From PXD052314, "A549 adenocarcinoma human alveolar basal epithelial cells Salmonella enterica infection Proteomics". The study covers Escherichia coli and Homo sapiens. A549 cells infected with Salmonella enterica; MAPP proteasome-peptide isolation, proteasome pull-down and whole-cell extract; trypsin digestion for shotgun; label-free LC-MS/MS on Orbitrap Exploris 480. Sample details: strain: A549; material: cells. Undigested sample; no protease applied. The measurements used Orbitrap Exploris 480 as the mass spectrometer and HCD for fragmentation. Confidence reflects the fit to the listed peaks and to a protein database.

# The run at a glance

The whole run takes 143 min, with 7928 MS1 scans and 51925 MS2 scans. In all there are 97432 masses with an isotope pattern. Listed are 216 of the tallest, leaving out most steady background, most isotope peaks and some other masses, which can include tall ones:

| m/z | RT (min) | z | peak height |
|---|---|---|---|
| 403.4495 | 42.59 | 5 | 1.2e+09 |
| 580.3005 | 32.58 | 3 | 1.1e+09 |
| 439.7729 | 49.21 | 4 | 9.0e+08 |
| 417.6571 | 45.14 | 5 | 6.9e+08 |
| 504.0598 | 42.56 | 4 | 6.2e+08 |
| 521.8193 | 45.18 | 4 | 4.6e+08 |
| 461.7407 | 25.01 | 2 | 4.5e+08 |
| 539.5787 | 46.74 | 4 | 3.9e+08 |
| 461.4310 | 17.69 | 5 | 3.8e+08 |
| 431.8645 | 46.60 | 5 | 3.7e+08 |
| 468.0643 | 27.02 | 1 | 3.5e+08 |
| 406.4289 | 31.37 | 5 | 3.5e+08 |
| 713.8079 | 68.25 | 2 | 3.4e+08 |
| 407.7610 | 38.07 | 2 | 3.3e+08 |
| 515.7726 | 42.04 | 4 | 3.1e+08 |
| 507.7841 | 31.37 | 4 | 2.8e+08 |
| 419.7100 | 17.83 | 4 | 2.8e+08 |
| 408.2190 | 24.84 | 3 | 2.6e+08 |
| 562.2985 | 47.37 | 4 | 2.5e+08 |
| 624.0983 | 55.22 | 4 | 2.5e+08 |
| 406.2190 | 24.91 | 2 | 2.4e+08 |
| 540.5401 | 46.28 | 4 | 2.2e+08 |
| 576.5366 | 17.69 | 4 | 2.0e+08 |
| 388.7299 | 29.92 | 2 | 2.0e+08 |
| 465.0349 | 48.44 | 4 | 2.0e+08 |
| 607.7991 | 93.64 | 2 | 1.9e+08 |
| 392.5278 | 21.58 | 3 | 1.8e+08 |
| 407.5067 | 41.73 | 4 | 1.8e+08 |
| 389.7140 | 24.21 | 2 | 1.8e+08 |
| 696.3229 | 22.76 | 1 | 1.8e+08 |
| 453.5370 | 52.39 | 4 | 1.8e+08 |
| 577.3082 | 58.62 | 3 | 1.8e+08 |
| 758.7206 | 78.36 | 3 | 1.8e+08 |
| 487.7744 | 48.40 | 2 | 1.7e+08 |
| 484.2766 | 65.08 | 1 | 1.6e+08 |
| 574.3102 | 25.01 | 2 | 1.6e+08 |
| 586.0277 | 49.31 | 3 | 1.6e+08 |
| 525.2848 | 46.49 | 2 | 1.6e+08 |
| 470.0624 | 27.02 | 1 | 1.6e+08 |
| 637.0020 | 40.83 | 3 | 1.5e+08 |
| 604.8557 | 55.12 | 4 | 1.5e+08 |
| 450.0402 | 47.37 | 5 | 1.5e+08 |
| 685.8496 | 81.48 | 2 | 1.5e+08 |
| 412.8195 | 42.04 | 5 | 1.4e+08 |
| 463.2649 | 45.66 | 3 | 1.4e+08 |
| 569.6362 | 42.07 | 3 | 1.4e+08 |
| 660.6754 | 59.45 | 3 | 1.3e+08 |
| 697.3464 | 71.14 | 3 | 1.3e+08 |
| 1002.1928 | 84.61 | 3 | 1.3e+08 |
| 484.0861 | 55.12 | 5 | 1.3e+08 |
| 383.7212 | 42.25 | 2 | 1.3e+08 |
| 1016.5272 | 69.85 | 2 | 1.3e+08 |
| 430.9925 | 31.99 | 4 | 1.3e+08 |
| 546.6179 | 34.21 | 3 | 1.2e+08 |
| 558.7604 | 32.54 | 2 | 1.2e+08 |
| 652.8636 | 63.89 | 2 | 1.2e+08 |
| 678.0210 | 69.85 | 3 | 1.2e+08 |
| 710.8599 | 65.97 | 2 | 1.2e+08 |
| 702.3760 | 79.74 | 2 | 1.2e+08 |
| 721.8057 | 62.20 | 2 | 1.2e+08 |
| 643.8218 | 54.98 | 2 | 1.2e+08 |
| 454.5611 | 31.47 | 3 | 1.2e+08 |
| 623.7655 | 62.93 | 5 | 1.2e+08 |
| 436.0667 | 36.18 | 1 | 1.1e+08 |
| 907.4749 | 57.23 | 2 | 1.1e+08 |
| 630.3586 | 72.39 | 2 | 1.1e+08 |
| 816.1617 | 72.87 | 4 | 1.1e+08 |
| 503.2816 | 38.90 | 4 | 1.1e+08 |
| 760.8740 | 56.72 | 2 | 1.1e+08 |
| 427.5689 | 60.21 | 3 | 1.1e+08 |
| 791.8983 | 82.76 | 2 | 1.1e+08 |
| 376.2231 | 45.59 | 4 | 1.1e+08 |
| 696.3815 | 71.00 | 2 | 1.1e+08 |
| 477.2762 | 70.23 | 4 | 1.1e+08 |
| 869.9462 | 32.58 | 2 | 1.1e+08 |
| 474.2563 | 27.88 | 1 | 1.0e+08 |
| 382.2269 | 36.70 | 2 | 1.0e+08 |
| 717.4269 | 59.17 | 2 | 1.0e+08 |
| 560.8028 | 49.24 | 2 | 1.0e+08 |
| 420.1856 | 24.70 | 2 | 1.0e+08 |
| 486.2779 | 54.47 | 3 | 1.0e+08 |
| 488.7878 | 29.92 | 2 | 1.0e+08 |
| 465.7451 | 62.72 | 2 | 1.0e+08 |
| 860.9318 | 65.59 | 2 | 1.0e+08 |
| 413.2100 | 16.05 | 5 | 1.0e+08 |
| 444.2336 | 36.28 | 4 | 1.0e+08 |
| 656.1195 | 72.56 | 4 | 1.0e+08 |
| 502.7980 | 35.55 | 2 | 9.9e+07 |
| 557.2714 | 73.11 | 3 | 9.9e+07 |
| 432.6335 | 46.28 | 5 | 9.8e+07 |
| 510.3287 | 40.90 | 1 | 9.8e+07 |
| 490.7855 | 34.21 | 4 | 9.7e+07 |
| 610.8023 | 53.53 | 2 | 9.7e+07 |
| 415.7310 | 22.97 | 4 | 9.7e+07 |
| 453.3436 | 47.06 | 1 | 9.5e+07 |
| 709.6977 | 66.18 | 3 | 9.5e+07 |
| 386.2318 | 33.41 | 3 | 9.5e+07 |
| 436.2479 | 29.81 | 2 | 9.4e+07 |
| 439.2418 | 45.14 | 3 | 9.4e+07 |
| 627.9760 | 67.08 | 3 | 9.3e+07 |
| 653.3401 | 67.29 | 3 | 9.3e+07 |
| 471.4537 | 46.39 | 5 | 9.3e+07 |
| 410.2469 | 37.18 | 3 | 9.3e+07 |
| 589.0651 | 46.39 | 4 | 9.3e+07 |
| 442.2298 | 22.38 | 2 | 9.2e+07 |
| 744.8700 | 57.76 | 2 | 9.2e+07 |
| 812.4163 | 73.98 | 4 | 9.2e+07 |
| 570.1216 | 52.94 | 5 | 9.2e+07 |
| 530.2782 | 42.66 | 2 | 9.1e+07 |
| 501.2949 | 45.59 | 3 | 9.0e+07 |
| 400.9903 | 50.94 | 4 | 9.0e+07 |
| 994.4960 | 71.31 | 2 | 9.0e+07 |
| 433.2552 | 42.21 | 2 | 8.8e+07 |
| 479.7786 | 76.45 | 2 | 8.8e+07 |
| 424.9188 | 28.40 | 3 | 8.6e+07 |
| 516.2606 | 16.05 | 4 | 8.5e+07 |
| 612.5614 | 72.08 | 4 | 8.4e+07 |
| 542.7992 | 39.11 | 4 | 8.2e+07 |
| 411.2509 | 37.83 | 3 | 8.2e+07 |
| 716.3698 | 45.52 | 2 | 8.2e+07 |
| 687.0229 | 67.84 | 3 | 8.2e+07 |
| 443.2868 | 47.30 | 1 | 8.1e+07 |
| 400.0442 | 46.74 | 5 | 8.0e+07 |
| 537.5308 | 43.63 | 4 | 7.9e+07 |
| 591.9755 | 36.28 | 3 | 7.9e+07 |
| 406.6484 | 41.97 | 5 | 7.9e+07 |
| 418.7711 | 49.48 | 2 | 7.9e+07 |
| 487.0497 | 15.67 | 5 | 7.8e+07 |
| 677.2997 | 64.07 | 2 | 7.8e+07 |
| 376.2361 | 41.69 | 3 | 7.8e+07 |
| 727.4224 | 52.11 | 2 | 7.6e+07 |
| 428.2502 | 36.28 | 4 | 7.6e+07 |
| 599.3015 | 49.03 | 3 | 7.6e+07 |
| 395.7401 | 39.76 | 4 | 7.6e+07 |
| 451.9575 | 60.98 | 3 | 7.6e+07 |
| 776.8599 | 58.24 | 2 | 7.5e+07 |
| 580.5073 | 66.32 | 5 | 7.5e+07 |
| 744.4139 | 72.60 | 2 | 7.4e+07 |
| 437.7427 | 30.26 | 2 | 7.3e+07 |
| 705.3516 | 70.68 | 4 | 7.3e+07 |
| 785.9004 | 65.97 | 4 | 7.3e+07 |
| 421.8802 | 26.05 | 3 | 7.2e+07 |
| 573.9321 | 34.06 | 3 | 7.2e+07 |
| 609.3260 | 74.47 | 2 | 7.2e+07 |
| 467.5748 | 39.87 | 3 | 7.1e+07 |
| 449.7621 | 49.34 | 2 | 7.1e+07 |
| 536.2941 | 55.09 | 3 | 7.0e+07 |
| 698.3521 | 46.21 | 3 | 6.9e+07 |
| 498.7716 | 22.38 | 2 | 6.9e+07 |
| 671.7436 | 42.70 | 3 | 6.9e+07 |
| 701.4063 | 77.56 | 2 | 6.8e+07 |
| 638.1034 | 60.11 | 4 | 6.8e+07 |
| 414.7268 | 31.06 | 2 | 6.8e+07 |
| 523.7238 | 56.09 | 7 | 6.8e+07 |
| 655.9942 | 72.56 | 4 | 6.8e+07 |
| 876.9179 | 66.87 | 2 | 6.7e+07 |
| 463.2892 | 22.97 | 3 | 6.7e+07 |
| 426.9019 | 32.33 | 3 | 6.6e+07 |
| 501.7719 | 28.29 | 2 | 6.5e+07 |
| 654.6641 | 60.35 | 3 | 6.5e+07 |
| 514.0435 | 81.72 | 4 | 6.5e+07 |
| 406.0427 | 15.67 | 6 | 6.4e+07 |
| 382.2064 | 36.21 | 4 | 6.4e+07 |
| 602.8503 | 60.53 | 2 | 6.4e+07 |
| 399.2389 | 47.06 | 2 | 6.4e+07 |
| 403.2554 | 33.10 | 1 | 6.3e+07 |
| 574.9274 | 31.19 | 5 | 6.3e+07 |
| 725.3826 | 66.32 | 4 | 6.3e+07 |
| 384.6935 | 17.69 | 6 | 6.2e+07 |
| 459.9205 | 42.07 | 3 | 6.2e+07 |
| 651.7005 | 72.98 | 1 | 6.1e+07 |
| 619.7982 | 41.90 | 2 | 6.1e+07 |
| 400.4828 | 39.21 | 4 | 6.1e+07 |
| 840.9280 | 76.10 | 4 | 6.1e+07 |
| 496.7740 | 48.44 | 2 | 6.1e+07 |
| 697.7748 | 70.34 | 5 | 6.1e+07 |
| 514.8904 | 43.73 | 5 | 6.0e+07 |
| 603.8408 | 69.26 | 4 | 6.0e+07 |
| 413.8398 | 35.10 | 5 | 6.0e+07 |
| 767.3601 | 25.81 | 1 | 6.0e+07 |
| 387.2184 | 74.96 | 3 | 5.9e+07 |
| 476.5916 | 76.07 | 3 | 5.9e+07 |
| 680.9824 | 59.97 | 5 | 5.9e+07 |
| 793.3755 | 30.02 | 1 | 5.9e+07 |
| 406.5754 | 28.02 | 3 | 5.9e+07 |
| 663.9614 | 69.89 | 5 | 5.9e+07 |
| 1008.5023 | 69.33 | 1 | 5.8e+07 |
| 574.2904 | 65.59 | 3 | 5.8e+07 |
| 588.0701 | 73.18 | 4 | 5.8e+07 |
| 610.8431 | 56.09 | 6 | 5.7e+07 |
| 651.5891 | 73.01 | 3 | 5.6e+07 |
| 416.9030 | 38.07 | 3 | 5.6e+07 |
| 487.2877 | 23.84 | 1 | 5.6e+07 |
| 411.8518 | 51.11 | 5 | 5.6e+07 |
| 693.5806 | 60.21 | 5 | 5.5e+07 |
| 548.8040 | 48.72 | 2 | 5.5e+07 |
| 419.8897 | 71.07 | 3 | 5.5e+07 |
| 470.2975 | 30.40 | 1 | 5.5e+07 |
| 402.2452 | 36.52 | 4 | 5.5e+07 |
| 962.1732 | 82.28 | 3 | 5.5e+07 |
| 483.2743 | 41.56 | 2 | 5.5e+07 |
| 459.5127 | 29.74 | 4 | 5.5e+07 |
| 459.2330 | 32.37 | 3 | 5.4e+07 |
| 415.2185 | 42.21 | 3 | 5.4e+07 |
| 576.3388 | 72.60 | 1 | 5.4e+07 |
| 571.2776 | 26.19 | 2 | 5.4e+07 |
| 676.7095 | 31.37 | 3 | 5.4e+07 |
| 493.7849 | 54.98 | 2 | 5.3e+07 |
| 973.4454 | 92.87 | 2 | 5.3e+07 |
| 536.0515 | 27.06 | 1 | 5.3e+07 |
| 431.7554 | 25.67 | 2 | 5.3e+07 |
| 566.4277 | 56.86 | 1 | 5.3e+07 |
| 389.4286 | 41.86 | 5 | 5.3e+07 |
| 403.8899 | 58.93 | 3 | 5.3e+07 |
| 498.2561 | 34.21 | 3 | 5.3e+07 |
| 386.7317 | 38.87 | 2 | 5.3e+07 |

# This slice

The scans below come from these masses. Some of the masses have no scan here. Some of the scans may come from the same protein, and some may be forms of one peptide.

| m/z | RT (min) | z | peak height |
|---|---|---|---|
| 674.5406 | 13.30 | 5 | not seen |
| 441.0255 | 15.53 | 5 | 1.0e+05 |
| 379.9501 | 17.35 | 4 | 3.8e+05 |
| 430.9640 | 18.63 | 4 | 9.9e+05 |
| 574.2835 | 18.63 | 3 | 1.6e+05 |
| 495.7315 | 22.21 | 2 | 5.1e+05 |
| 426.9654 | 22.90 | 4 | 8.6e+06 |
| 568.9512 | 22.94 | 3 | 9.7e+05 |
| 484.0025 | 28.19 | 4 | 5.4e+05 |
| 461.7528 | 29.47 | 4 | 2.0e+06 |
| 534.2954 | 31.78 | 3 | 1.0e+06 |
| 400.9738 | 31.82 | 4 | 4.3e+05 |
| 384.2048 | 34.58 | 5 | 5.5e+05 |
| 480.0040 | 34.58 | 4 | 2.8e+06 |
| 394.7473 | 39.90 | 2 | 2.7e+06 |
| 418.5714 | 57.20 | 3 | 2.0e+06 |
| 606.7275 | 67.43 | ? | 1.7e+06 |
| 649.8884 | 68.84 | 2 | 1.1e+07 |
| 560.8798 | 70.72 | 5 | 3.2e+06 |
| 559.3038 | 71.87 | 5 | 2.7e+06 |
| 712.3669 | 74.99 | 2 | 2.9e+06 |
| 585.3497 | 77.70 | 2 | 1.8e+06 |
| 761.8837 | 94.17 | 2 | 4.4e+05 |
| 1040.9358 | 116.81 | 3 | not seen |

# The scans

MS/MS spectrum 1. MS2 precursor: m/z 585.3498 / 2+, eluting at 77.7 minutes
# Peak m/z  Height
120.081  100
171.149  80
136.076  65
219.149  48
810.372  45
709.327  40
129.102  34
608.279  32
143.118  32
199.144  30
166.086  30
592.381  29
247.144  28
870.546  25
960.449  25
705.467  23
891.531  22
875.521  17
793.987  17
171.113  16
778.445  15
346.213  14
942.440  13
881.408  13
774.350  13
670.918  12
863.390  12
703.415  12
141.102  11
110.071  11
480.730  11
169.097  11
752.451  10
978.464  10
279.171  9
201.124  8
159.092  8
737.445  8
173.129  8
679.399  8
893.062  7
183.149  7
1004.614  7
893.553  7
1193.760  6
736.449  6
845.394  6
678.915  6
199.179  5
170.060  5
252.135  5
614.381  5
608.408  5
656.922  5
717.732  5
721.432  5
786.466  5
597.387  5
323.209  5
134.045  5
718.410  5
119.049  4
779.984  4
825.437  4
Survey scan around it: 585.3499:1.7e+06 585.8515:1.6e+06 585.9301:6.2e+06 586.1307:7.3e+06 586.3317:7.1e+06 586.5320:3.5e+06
Sequence: GIEPPKGVLLF
Probability: 0.80
Runners-up: anything else 0.20
Annotation: [(120.081, "imm F"), (143.118, "a2"), (166.086, "y1"), (592.381, "int PPKGVL"), (870.546, "y8"), (891.531, "b9"), (171.113, "b2"), (778.445, "b8"), (279.171, "y2"), (1004.614, "b10"), (323.209, "int PPK")]

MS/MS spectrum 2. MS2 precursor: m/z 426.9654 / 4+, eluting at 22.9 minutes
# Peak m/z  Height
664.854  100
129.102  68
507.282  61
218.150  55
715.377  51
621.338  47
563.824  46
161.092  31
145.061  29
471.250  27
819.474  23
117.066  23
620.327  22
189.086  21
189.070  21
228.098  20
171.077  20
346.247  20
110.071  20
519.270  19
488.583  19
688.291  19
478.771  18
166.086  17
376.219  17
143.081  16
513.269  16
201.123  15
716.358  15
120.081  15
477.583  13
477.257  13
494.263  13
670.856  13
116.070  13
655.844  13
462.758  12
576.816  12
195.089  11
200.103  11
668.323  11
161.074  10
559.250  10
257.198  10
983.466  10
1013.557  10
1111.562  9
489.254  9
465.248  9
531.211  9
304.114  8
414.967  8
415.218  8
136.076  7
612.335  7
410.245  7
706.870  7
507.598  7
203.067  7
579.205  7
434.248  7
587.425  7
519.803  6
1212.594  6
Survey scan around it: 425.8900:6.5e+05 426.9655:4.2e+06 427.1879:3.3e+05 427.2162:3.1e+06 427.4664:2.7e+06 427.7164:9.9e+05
Sequence: MGSTSDLGHCEKIKKA
Probability: 0.99
Source protein: Bifunctional phosphoribosylaminoimidazole carboxylase/phosphoribosylaminoimidazole succinocarboxamide synthetase (PAICS, P22234)
Annotation: [(664.854, "y12^2"), (507.282, "y9^2"), (218.150, "y2"), (715.377, "y13^2"), (621.338, "y11^2"), (563.824, "y10^2"), (161.092, "int ST-CO"), (145.061, "int GS"), (819.474, "y7"), (117.066, "int GS-CO"), (189.086, "int ST"), (189.070, "b2"), (171.077, "int ST-H2O"), (346.247, "y3"), (110.071, "imm H"), (478.771, "y8^2"), (376.219, "y10^3"), (201.123, "y2-NH3"), (477.257, "y13^3"), (655.844, "y12-H2O^2"), (195.089, "int GH"), (161.074, "a2"), (257.198, "int KK"), (1013.557, "y9"), (304.114, "int TSD"), (612.335, "y11-H2O^2"), (410.245, "y7^2"), (706.870, "y13-NH3^2"), (203.067, "int SD"), (579.205, "b6"), (587.425, "y5")]

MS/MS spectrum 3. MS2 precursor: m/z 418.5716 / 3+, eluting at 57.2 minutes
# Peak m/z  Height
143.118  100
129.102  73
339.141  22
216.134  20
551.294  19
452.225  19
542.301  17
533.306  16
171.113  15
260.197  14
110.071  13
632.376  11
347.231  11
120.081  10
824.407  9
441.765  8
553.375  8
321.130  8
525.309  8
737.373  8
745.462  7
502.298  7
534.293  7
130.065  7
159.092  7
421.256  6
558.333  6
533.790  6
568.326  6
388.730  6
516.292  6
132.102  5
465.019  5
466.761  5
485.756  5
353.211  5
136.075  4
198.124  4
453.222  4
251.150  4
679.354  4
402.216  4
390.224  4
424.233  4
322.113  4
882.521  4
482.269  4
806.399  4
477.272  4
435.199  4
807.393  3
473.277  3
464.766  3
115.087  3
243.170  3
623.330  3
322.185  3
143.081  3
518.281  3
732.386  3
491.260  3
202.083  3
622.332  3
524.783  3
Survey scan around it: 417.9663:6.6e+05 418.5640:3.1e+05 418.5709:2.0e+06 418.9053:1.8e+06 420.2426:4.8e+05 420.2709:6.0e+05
Sequence: GLSNHLVWSKL
Probability: 0.99
Source protein: Bifunctional phosphoribosylaminoimidazole carboxylase/phosphoribosylaminoimidazole succinocarboxamide synthetase (PAICS, P22234)
Annotation: [(143.118, "a2"), (339.141, "int SNH"), (216.134, "int SK"), (452.225, "int LSNH"), (542.301, "y9^2"), (533.306, "y4"), (171.113, "b2"), (260.197, "y2"), (110.071, "imm H"), (632.376, "y5"), (347.231, "y3"), (441.765, "y7^2"), (321.130, "int SNH-H2O"), (745.462, "y6"), (534.293, "y9-NH3^2 13C"), (159.092, "imm W"), (533.790, "y9-NH3^2"), (132.102, "y1"), (198.124, "int SK-H2O"), (251.150, "int HL"), (402.216, "int WSK"), (882.521, "y7"), (243.170, "y2-NH3"), (202.083, "int SN"), (622.332, "b6")]

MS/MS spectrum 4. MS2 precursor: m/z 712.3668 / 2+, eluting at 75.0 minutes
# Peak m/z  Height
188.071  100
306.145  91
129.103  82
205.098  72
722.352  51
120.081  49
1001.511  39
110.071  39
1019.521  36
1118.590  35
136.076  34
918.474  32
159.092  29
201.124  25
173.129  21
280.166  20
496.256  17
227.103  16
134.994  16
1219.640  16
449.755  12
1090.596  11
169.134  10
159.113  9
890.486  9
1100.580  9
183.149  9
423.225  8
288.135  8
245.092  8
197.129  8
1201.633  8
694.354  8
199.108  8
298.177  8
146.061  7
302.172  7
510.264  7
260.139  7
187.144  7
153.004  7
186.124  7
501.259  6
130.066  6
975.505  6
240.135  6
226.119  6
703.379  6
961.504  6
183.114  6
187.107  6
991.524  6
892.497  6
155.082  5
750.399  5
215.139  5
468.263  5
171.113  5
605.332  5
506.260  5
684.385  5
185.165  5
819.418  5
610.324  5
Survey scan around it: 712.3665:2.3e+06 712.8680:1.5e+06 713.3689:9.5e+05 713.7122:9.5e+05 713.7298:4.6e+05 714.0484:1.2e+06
Sequence: unknown

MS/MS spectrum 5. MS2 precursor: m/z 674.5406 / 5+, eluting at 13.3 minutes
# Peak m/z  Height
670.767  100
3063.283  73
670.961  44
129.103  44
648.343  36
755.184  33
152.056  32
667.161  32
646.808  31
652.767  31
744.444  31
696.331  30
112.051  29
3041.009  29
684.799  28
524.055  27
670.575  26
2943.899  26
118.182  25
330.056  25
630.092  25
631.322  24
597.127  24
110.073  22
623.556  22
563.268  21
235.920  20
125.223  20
Sequence: unassigned

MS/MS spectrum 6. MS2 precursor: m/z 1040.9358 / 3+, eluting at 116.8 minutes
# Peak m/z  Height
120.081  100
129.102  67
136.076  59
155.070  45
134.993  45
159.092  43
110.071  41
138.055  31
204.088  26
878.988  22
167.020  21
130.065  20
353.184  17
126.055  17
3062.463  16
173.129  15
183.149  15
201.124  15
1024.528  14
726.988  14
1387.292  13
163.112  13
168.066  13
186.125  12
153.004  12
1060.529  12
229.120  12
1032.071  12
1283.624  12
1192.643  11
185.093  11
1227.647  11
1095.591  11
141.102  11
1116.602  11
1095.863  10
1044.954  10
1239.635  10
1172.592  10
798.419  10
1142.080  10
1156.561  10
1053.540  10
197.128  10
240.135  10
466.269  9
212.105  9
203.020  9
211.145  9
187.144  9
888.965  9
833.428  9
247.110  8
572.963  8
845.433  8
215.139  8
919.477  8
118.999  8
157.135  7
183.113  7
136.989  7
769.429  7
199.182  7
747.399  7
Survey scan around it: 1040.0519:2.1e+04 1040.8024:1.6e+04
Sequence: no peptide assigned

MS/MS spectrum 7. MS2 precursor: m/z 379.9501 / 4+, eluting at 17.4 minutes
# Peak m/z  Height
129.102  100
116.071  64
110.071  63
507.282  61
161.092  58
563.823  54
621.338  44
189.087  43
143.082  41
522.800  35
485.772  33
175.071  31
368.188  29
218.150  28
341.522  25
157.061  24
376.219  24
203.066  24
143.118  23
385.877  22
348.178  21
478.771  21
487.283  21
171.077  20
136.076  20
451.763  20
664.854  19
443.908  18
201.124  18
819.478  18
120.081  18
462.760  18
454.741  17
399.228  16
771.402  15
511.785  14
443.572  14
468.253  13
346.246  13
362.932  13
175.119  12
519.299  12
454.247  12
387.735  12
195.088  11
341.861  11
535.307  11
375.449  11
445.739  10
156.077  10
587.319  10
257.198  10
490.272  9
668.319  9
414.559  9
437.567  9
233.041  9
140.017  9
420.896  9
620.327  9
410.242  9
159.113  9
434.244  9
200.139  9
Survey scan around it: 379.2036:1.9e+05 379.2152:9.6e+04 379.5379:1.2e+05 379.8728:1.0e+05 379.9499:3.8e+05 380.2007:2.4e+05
Compared with scan 2, this peptide measures about 188.06 Da lighter. The peaks in common include scan 2's y7, y7^2, y8^2, y9^2, y10^2, y10^3, y11^2 and y12^2. Shifted by that mass, divided by the ion's charge: scan 2's y13^3 to 414.559 (y11^3 here).
Sequence: STSDLGHCEKIKKA
Probability: 0.99
Source protein: Bifunctional phosphoribosylaminoimidazole carboxylase/phosphoribosylaminoimidazole succinocarboxamide synthetase (PAICS, P22234)
Annotation: [(110.071, "imm H"), (507.282, "y9^2"), (161.092, "a2"), (563.823, "y10^2"), (621.338, "y11^2"), (189.087, "b2"), (218.150, "y2"), (376.219, "y10^3"), (478.771, "y8^2"), (171.077, "b2-H2O"), (664.854, "y12^2"), (443.908, "y12^3 13C"), (201.124, "y2-NH3"), (819.478, "y7"), (443.572, "y12^3"), (346.246, "y3"), (375.449, "prec-H2O^4"), (414.559, "y11^3"), (410.242, "y7^2"), (200.139, "y2-H2O")]

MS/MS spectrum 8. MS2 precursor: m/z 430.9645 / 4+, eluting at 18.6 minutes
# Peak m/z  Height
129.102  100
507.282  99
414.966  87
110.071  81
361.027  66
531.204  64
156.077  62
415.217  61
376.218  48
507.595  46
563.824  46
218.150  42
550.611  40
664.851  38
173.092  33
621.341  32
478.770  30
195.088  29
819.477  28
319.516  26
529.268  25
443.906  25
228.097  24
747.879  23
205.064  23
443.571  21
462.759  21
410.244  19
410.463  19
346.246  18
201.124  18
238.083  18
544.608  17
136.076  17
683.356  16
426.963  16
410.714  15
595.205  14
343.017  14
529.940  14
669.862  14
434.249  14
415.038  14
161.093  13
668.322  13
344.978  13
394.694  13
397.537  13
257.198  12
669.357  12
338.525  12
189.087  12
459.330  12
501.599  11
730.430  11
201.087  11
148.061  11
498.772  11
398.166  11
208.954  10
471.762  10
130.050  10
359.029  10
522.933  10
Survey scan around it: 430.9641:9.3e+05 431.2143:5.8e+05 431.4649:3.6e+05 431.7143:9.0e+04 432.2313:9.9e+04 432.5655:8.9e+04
Relative to scan 2, the neutral mass is about 16.00 Da heavier. Recurring here: that scan's y7, y7^2, y8^2, y9^2, y10^2, y10^3, y11^2 and y12^2. Shifted by that mass: that scan's b2 to 205.064, b6 to 595.205.
Sequence: M[Oxidation]GSTSDLGHCEKIKKA
Probability: 0.99
Source protein: Bifunctional phosphoribosylaminoimidazole carboxylase/phosphoribosylaminoimidazole succinocarboxamide synthetase (PAICS, P22234)
Annotation: [(507.282, "y9^2"), (414.966, "prec-CH4SO^4"), (110.071, "imm H"), (531.204, "b6-CH4SO"), (415.217, "prec-CH4SO^4 13C"), (376.218, "y10^3"), (563.824, "y10^2"), (218.150, "y2"), (664.851, "y12^2"), (621.341, "y11^2"), (478.770, "y8^2"), (819.477, "y7"), (319.516, "y8^3"), (443.906, "y12^3 13C"), (228.097, "b3-CH4SO"), (205.064, "b2"), (443.571, "y12^3"), (410.244, "y7^2"), (346.246, "y3"), (201.124, "y2-NH3"), (544.608, "b15^3"), (595.205, "b6"), (338.525, "y9^3"), (459.330, "y4"), (498.772, "y9-NH3^2")]

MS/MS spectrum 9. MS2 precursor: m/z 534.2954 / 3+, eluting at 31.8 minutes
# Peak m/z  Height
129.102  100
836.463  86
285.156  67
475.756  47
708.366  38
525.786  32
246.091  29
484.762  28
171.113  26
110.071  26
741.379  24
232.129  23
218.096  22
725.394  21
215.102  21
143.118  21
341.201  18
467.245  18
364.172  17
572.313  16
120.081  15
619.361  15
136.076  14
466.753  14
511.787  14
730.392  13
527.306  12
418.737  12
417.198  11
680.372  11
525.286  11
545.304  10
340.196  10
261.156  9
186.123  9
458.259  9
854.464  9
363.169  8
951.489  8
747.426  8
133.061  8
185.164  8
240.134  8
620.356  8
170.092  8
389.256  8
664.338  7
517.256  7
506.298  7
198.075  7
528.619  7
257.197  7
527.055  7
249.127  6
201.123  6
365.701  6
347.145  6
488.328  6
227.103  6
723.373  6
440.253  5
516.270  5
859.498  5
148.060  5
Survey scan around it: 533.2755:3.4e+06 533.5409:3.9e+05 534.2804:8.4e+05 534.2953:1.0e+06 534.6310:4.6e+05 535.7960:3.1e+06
Sequence: KEVTPEGLQMVKKN
Probability: 0.99
Source protein: Bifunctional phosphoribosylaminoimidazole carboxylase/phosphoribosylaminoimidazole succinocarboxamide synthetase (PAICS, P22234)
Annotation: [(836.463, "b8-H2O"), (741.379, "b7"), (572.313, "y10^2"), (619.361, "y5"), (730.392, "y6-NH3"), (418.737, "b8-H2O^2"), (261.156, "y2"), (458.259, "b4"), (854.464, "b8"), (747.426, "y6"), (133.061, "y1"), (240.134, "b2-H2O"), (389.256, "y3"), (528.619, "prec-NH3^3"), (365.701, "y6-NH3^2"), (488.328, "y4"), (723.373, "b7-H2O"), (440.253, "b4-H2O")]

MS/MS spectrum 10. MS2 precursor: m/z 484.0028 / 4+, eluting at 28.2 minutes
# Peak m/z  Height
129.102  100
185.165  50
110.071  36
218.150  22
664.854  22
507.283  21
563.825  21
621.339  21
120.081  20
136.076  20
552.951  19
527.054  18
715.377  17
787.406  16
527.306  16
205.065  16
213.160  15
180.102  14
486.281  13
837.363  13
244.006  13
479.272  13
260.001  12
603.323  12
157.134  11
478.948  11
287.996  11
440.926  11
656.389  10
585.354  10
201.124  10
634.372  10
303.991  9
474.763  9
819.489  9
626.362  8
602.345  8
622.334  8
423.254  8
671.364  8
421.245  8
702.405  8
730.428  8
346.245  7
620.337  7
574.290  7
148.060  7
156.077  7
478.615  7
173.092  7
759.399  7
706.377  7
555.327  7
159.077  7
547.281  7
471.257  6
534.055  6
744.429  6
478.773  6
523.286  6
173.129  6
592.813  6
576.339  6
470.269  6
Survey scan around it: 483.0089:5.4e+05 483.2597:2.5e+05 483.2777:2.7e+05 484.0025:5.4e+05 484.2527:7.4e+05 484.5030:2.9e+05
Relative to scan 8, this peptide measures about 212.15 Da heavier. The peaks in common include scan 8's y2, y3, y8^2, y9^2, y10^2, y11^2 and y12^2.
Sequence: VLM[Oxidation]GSTSDLGHCEKIKKA
Probability: 0.99
Source protein: Bifunctional phosphoribosylaminoimidazole carboxylase/phosphoribosylaminoimidazole succinocarboxamide synthetase (PAICS, P22234)
Annotation: [(185.165, "a2"), (110.071, "imm H"), (218.150, "y2"), (664.854, "y12^2"), (507.283, "y9^2"), (563.825, "y10^2"), (621.339, "y11^2"), (715.377, "y13^2"), (787.406, "y15^2"), (213.160, "b2"), (201.124, "y2-NH3"), (346.245, "y3"), (574.290, "y16^3"), (706.377, "y13-H2O^2"), (478.773, "y8^2")]

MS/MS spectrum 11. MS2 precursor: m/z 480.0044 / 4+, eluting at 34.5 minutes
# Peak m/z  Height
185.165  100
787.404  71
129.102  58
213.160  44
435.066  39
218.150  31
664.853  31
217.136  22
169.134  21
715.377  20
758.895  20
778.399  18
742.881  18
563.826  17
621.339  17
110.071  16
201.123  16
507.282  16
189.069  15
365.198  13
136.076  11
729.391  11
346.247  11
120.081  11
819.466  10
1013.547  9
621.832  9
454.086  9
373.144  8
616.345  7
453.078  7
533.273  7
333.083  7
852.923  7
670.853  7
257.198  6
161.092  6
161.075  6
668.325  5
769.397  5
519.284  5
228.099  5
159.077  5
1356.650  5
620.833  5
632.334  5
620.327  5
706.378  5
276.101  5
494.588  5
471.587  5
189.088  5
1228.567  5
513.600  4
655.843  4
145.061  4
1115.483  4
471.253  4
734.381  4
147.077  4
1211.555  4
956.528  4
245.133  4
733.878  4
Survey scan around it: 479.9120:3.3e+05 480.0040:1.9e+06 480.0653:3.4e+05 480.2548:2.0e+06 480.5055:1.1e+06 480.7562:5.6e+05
Relative to scan 10, this peptide measures about 15.99 Da lighter. Shared peaks include scan 10's y2, y3, y9^2, y10^2, y11^2, y12^2, y13^2 and y15^2.
Sequence: VLMGSTSDLGHCEKIKKA
Probability: 0.99
Source protein: Bifunctional phosphoribosylaminoimidazole carboxylase/phosphoribosylaminoimidazole succinocarboxamide synthetase (PAICS, P22234)
Annotation: [(185.165, "a2"), (787.404, "y15^2"), (213.160, "b2"), (218.150, "y2"), (664.853, "y12^2"), (217.136, "int LM-CO"), (715.377, "y13^2"), (758.895, "y14^2"), (778.399, "y15-H2O^2"), (563.826, "y10^2"), (621.339, "y11^2"), (110.071, "imm H"), (201.123, "y2-NH3"), (507.282, "y9^2"), (189.069, "int MG"), (346.247, "y3"), (819.466, "y7"), (1013.547, "y9"), (852.923, "y16^2"), (257.198, "int KK"), (161.092, "int ST-CO"), (161.075, "int MG-CO"), (706.378, "y13-H2O^2"), (276.101, "int MGS"), (189.088, "int ST"), (655.843, "y12-H2O^2"), (145.061, "int GS"), (956.528, "y8"), (245.133, "int LM")]

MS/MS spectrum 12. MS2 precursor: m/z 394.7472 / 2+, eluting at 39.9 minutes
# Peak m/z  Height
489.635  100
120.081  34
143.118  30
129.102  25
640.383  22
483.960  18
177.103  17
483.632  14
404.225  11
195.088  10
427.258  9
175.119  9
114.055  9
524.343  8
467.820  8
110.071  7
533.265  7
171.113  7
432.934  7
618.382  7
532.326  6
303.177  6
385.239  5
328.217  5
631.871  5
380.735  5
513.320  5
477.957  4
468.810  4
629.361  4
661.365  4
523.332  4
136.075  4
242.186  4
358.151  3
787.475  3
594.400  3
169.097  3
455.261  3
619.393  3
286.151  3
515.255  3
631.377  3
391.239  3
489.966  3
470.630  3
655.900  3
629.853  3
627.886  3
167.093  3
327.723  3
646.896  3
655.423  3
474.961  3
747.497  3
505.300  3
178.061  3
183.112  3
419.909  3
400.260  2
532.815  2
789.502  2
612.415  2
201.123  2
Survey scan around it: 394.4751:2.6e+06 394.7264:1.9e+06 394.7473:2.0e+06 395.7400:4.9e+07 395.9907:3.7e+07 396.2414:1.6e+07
Sequence: not identified

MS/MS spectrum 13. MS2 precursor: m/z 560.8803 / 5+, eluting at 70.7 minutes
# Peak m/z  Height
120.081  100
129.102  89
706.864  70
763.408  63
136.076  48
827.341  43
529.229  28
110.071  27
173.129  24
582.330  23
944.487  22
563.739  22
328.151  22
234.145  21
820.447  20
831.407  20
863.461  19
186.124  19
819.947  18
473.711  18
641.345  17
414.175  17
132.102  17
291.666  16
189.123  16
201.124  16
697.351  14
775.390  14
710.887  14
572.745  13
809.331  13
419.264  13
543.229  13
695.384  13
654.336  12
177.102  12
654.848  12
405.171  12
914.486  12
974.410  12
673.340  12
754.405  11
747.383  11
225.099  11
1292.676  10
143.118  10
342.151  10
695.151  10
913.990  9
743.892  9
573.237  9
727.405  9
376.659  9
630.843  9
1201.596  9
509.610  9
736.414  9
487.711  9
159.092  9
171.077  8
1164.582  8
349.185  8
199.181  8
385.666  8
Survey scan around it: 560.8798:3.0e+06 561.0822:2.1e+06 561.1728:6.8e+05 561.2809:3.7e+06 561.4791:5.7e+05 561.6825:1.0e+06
Sequence: none found

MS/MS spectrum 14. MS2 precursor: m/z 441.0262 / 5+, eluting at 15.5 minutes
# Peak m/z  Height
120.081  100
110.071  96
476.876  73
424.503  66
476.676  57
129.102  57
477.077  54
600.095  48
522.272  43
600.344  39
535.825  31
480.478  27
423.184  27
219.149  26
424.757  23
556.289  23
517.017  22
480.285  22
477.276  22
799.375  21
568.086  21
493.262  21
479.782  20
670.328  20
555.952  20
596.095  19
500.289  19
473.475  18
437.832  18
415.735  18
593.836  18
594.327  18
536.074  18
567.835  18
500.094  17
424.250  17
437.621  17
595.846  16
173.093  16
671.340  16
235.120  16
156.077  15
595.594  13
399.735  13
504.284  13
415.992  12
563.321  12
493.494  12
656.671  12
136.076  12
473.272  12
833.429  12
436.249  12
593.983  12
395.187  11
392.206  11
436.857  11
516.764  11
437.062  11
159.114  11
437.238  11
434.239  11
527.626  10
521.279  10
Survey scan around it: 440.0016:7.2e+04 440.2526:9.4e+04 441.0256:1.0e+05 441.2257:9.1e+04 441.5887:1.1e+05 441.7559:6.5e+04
Sequence: HPGMLTSGKRSHLESSSRPH
Probability: 0.90
Source protein: Uridine-cytidine kinase 1 (UCK1, Q9HA47)
Annotation: [(110.071, "imm H"), (522.272, "y14^3"), (423.184, "b4"), (556.289, "y15^3 13C"), (799.375, "y7"), (493.262, "y13^3"), (670.328, "y6"), (555.952, "y15^3"), (437.621, "prec-NH3^5"), (235.120, "b2"), (156.077, "y1"), (833.429, "y15^2"), (395.187, "a4"), (392.206, "y3-NH3")]

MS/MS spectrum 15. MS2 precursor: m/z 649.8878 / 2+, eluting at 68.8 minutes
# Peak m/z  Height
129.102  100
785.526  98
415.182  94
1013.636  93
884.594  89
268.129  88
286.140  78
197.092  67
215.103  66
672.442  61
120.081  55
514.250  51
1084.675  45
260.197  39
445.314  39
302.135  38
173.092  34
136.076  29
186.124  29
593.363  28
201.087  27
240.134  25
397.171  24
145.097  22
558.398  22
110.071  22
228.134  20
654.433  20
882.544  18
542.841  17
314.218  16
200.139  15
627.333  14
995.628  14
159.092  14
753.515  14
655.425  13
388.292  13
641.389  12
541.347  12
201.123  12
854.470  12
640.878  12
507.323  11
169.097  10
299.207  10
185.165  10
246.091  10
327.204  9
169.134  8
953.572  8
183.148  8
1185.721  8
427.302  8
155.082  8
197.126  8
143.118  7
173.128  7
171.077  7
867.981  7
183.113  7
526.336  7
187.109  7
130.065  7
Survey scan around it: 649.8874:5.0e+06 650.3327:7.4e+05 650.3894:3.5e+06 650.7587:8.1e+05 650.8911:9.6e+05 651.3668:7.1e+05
Sequence: [Acetyl]-ATAEVLNIGKKL
Probability: 0.99
Source protein: Bifunctional phosphoribosylaminoimidazole carboxylase/phosphoribosylaminoimidazole succinocarboxamide synthetase (PAICS, P22234)
Annotation: [(785.526, "y7"), (415.182, "b4"), (1013.636, "y9"), (884.594, "y8"), (268.129, "b3-H2O"), (286.140, "b3"), (197.092, "b2-H2O"), (215.103, "b2"), (672.442, "y6"), (514.250, "b5"), (1084.675, "y10"), (260.197, "y2"), (445.314, "y4"), (302.135, "int TAE"), (173.092, "int TA"), (186.124, "int GK"), (593.363, "y11^2"), (201.087, "int AE"), (397.171, "b4-H2O"), (145.097, "int TA-CO"), (558.398, "y5"), (228.134, "int LN"), (542.841, "y10^2"), (314.218, "int GKK"), (200.139, "int LN-CO"), (627.333, "b6"), (995.628, "y9-H2O"), (388.292, "y3"), (854.470, "b8"), (640.878, "prec-H2O^2"), (507.323, "y9^2"), (299.207, "int IGK"), (327.204, "int VLN"), (1185.721, "y11"), (427.302, "y4-H2O"), (155.082, "int TA-H2O"), (187.109, "a2")]

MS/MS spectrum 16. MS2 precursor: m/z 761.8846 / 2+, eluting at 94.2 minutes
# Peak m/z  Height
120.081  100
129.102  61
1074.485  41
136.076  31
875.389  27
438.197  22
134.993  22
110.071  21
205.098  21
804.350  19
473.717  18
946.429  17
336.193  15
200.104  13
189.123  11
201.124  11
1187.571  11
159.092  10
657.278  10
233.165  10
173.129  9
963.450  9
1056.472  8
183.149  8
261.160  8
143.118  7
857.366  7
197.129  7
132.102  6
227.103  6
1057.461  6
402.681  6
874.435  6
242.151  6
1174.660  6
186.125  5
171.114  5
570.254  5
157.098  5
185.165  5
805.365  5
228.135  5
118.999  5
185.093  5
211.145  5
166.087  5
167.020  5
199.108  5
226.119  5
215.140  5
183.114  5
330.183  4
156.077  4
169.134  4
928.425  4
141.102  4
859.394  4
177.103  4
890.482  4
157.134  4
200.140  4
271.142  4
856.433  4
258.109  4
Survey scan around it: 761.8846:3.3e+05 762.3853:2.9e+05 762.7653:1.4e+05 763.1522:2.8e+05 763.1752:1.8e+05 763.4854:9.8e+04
Sequence: SPEGSAQFAAQIFGL
Probability: 0.90
Source protein: Bifunctional phosphoribosylaminoimidazole carboxylase/phosphoribosylaminoimidazole succinocarboxamide synthetase (PAICS, P22234)
Annotation: [(120.081, "imm F"), (1074.485, "b11"), (875.389, "b9"), (205.098, "int FG"), (804.350, "b8"), (946.429, "b10"), (336.193, "y3"), (200.104, "int AQ"), (189.123, "y2"), (1187.571, "b12"), (657.278, "b7"), (233.165, "int IF-CO"), (1056.472, "b11-H2O"), (261.160, "int IF"), (132.102, "y1"), (227.103, "int PE"), (1057.461, "b11-NH3"), (242.151, "int QI"), (171.114, "y2-H2O"), (570.254, "int PEGSAQ"), (157.098, "a2"), (185.093, "b2"), (199.108, "int PE-CO"), (928.425, "b10-H2O"), (177.103, "int FG-CO"), (271.142, "int AAQ")]

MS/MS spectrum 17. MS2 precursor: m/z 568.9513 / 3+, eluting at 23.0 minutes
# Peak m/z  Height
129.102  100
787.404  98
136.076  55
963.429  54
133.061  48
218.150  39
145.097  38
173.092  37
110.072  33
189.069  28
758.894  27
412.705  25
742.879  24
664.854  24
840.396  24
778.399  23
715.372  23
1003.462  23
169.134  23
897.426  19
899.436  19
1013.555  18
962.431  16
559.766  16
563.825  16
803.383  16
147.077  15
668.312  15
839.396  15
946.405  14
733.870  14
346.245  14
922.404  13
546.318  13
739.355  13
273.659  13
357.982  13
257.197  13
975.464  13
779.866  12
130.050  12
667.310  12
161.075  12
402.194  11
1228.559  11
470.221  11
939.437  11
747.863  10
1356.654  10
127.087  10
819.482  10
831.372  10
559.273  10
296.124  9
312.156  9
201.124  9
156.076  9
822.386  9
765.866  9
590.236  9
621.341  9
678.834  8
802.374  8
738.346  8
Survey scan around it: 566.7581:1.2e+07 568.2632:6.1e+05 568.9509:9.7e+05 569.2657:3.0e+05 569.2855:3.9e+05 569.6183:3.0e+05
The same neutral mass as scan 2, in a different charge state and at about the same time. Shared peaks include scan 2's y2, y3, y7, y9, y10^2, y11^2, y12^2 and y13^2.
Sequence: MGSTSDLGHCEKIKKA
Probability: 0.99
Source protein: Bifunctional phosphoribosylaminoimidazole carboxylase/phosphoribosylaminoimidazole succinocarboxamide synthetase (PAICS, P22234)
Annotation: [(787.404, "y15^2"), (218.150, "y2"), (110.072, "imm H"), (189.069, "b2"), (758.894, "y14^2"), (664.854, "y12^2"), (778.399, "y15-H2O^2"), (715.372, "y13^2"), (1013.555, "y9"), (563.825, "y10^2"), (346.245, "y3"), (161.075, "a2"), (819.482, "y7"), (201.124, "y2-NH3"), (621.341, "y11^2")]

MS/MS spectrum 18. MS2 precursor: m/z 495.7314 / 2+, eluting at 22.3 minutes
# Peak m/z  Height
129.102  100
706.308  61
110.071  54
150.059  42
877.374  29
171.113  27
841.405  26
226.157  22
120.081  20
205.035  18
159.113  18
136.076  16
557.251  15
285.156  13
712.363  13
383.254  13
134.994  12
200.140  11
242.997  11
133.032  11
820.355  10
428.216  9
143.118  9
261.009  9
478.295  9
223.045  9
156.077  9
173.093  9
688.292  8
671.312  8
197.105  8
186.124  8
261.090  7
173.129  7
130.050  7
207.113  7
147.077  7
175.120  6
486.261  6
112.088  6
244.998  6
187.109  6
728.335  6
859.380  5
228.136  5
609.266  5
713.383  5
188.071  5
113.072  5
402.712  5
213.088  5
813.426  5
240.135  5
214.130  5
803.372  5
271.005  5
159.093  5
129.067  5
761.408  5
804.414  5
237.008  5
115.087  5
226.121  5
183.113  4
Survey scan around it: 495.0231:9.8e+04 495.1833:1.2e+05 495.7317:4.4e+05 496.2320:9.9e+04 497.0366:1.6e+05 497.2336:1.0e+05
Sequence: LGNPKSDEM
Probability: 0.99
Source protein: Myosin light polypeptide 6 (MYL6, P60660)
Annotation: [(706.308, "y6"), (150.059, "y1"), (877.374, "y8"), (171.113, "b2"), (841.405, "b8"), (285.156, "b3"), (712.363, "b7"), (820.355, "y7"), (428.216, "int PKSD"), (143.118, "a2"), (688.292, "y6-H2O"), (261.090, "y2-H2O")]

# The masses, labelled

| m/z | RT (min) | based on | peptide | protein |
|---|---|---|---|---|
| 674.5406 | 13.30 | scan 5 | unknown | - |
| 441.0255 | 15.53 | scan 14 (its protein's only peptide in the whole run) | HPGMLTSGKRSHLESSSRPH | UCK1 (rests on one peptide) |
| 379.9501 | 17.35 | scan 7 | STSDLGHCEKIKKA | PAICS |
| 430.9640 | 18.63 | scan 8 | M[Oxidation]GSTSDLGHCEKIKKA | PAICS |
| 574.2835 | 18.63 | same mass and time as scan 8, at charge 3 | M[Oxidation]GSTSDLGHCEKIKKA | PAICS |
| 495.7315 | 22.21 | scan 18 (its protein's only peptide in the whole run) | LGNPKSDEM | MYL6 (rests on one peptide) |
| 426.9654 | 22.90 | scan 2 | MGSTSDLGHCEKIKKA | PAICS |
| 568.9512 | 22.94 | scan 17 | MGSTSDLGHCEKIKKA | PAICS |
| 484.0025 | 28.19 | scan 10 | VLM[Oxidation]GSTSDLGHCEKIKKA | PAICS |
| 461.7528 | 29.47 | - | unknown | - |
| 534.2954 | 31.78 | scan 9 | KEVTPEGLQMVKKN | PAICS |
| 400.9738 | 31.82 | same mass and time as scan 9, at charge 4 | KEVTPEGLQMVKKN | PAICS |
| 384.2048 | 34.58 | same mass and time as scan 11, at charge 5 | VLMGSTSDLGHCEKIKKA | PAICS |
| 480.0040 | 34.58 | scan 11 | VLMGSTSDLGHCEKIKKA | PAICS |
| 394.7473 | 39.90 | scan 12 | unknown | - |
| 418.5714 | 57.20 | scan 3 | GLSNHLVWSKL | PAICS |
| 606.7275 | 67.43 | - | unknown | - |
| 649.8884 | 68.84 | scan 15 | [Acetyl]-ATAEVLNIGKKL | PAICS |
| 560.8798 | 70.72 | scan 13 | unknown | - |
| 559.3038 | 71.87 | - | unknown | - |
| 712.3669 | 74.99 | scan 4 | unknown | - |
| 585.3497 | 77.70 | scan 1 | GIEPPKGVLLF (uncertain) | - |
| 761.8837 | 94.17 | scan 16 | SPEGSAQFAAQIFGL | PAICS |
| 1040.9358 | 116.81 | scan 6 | unknown | - |

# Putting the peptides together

- Scans 2, 3, 7, 8, 9, 10, 11, 15, 16 and 17: 7 peptides of Bifunctional phosphoribosylaminoimidazole carboxylase/phosphoribosylaminoimidazole succinocarboxamide synthetase (PAICS, P22234). These scans cover residues 2-13, 235-248, 270-287 and 379-402 of its 425 residues.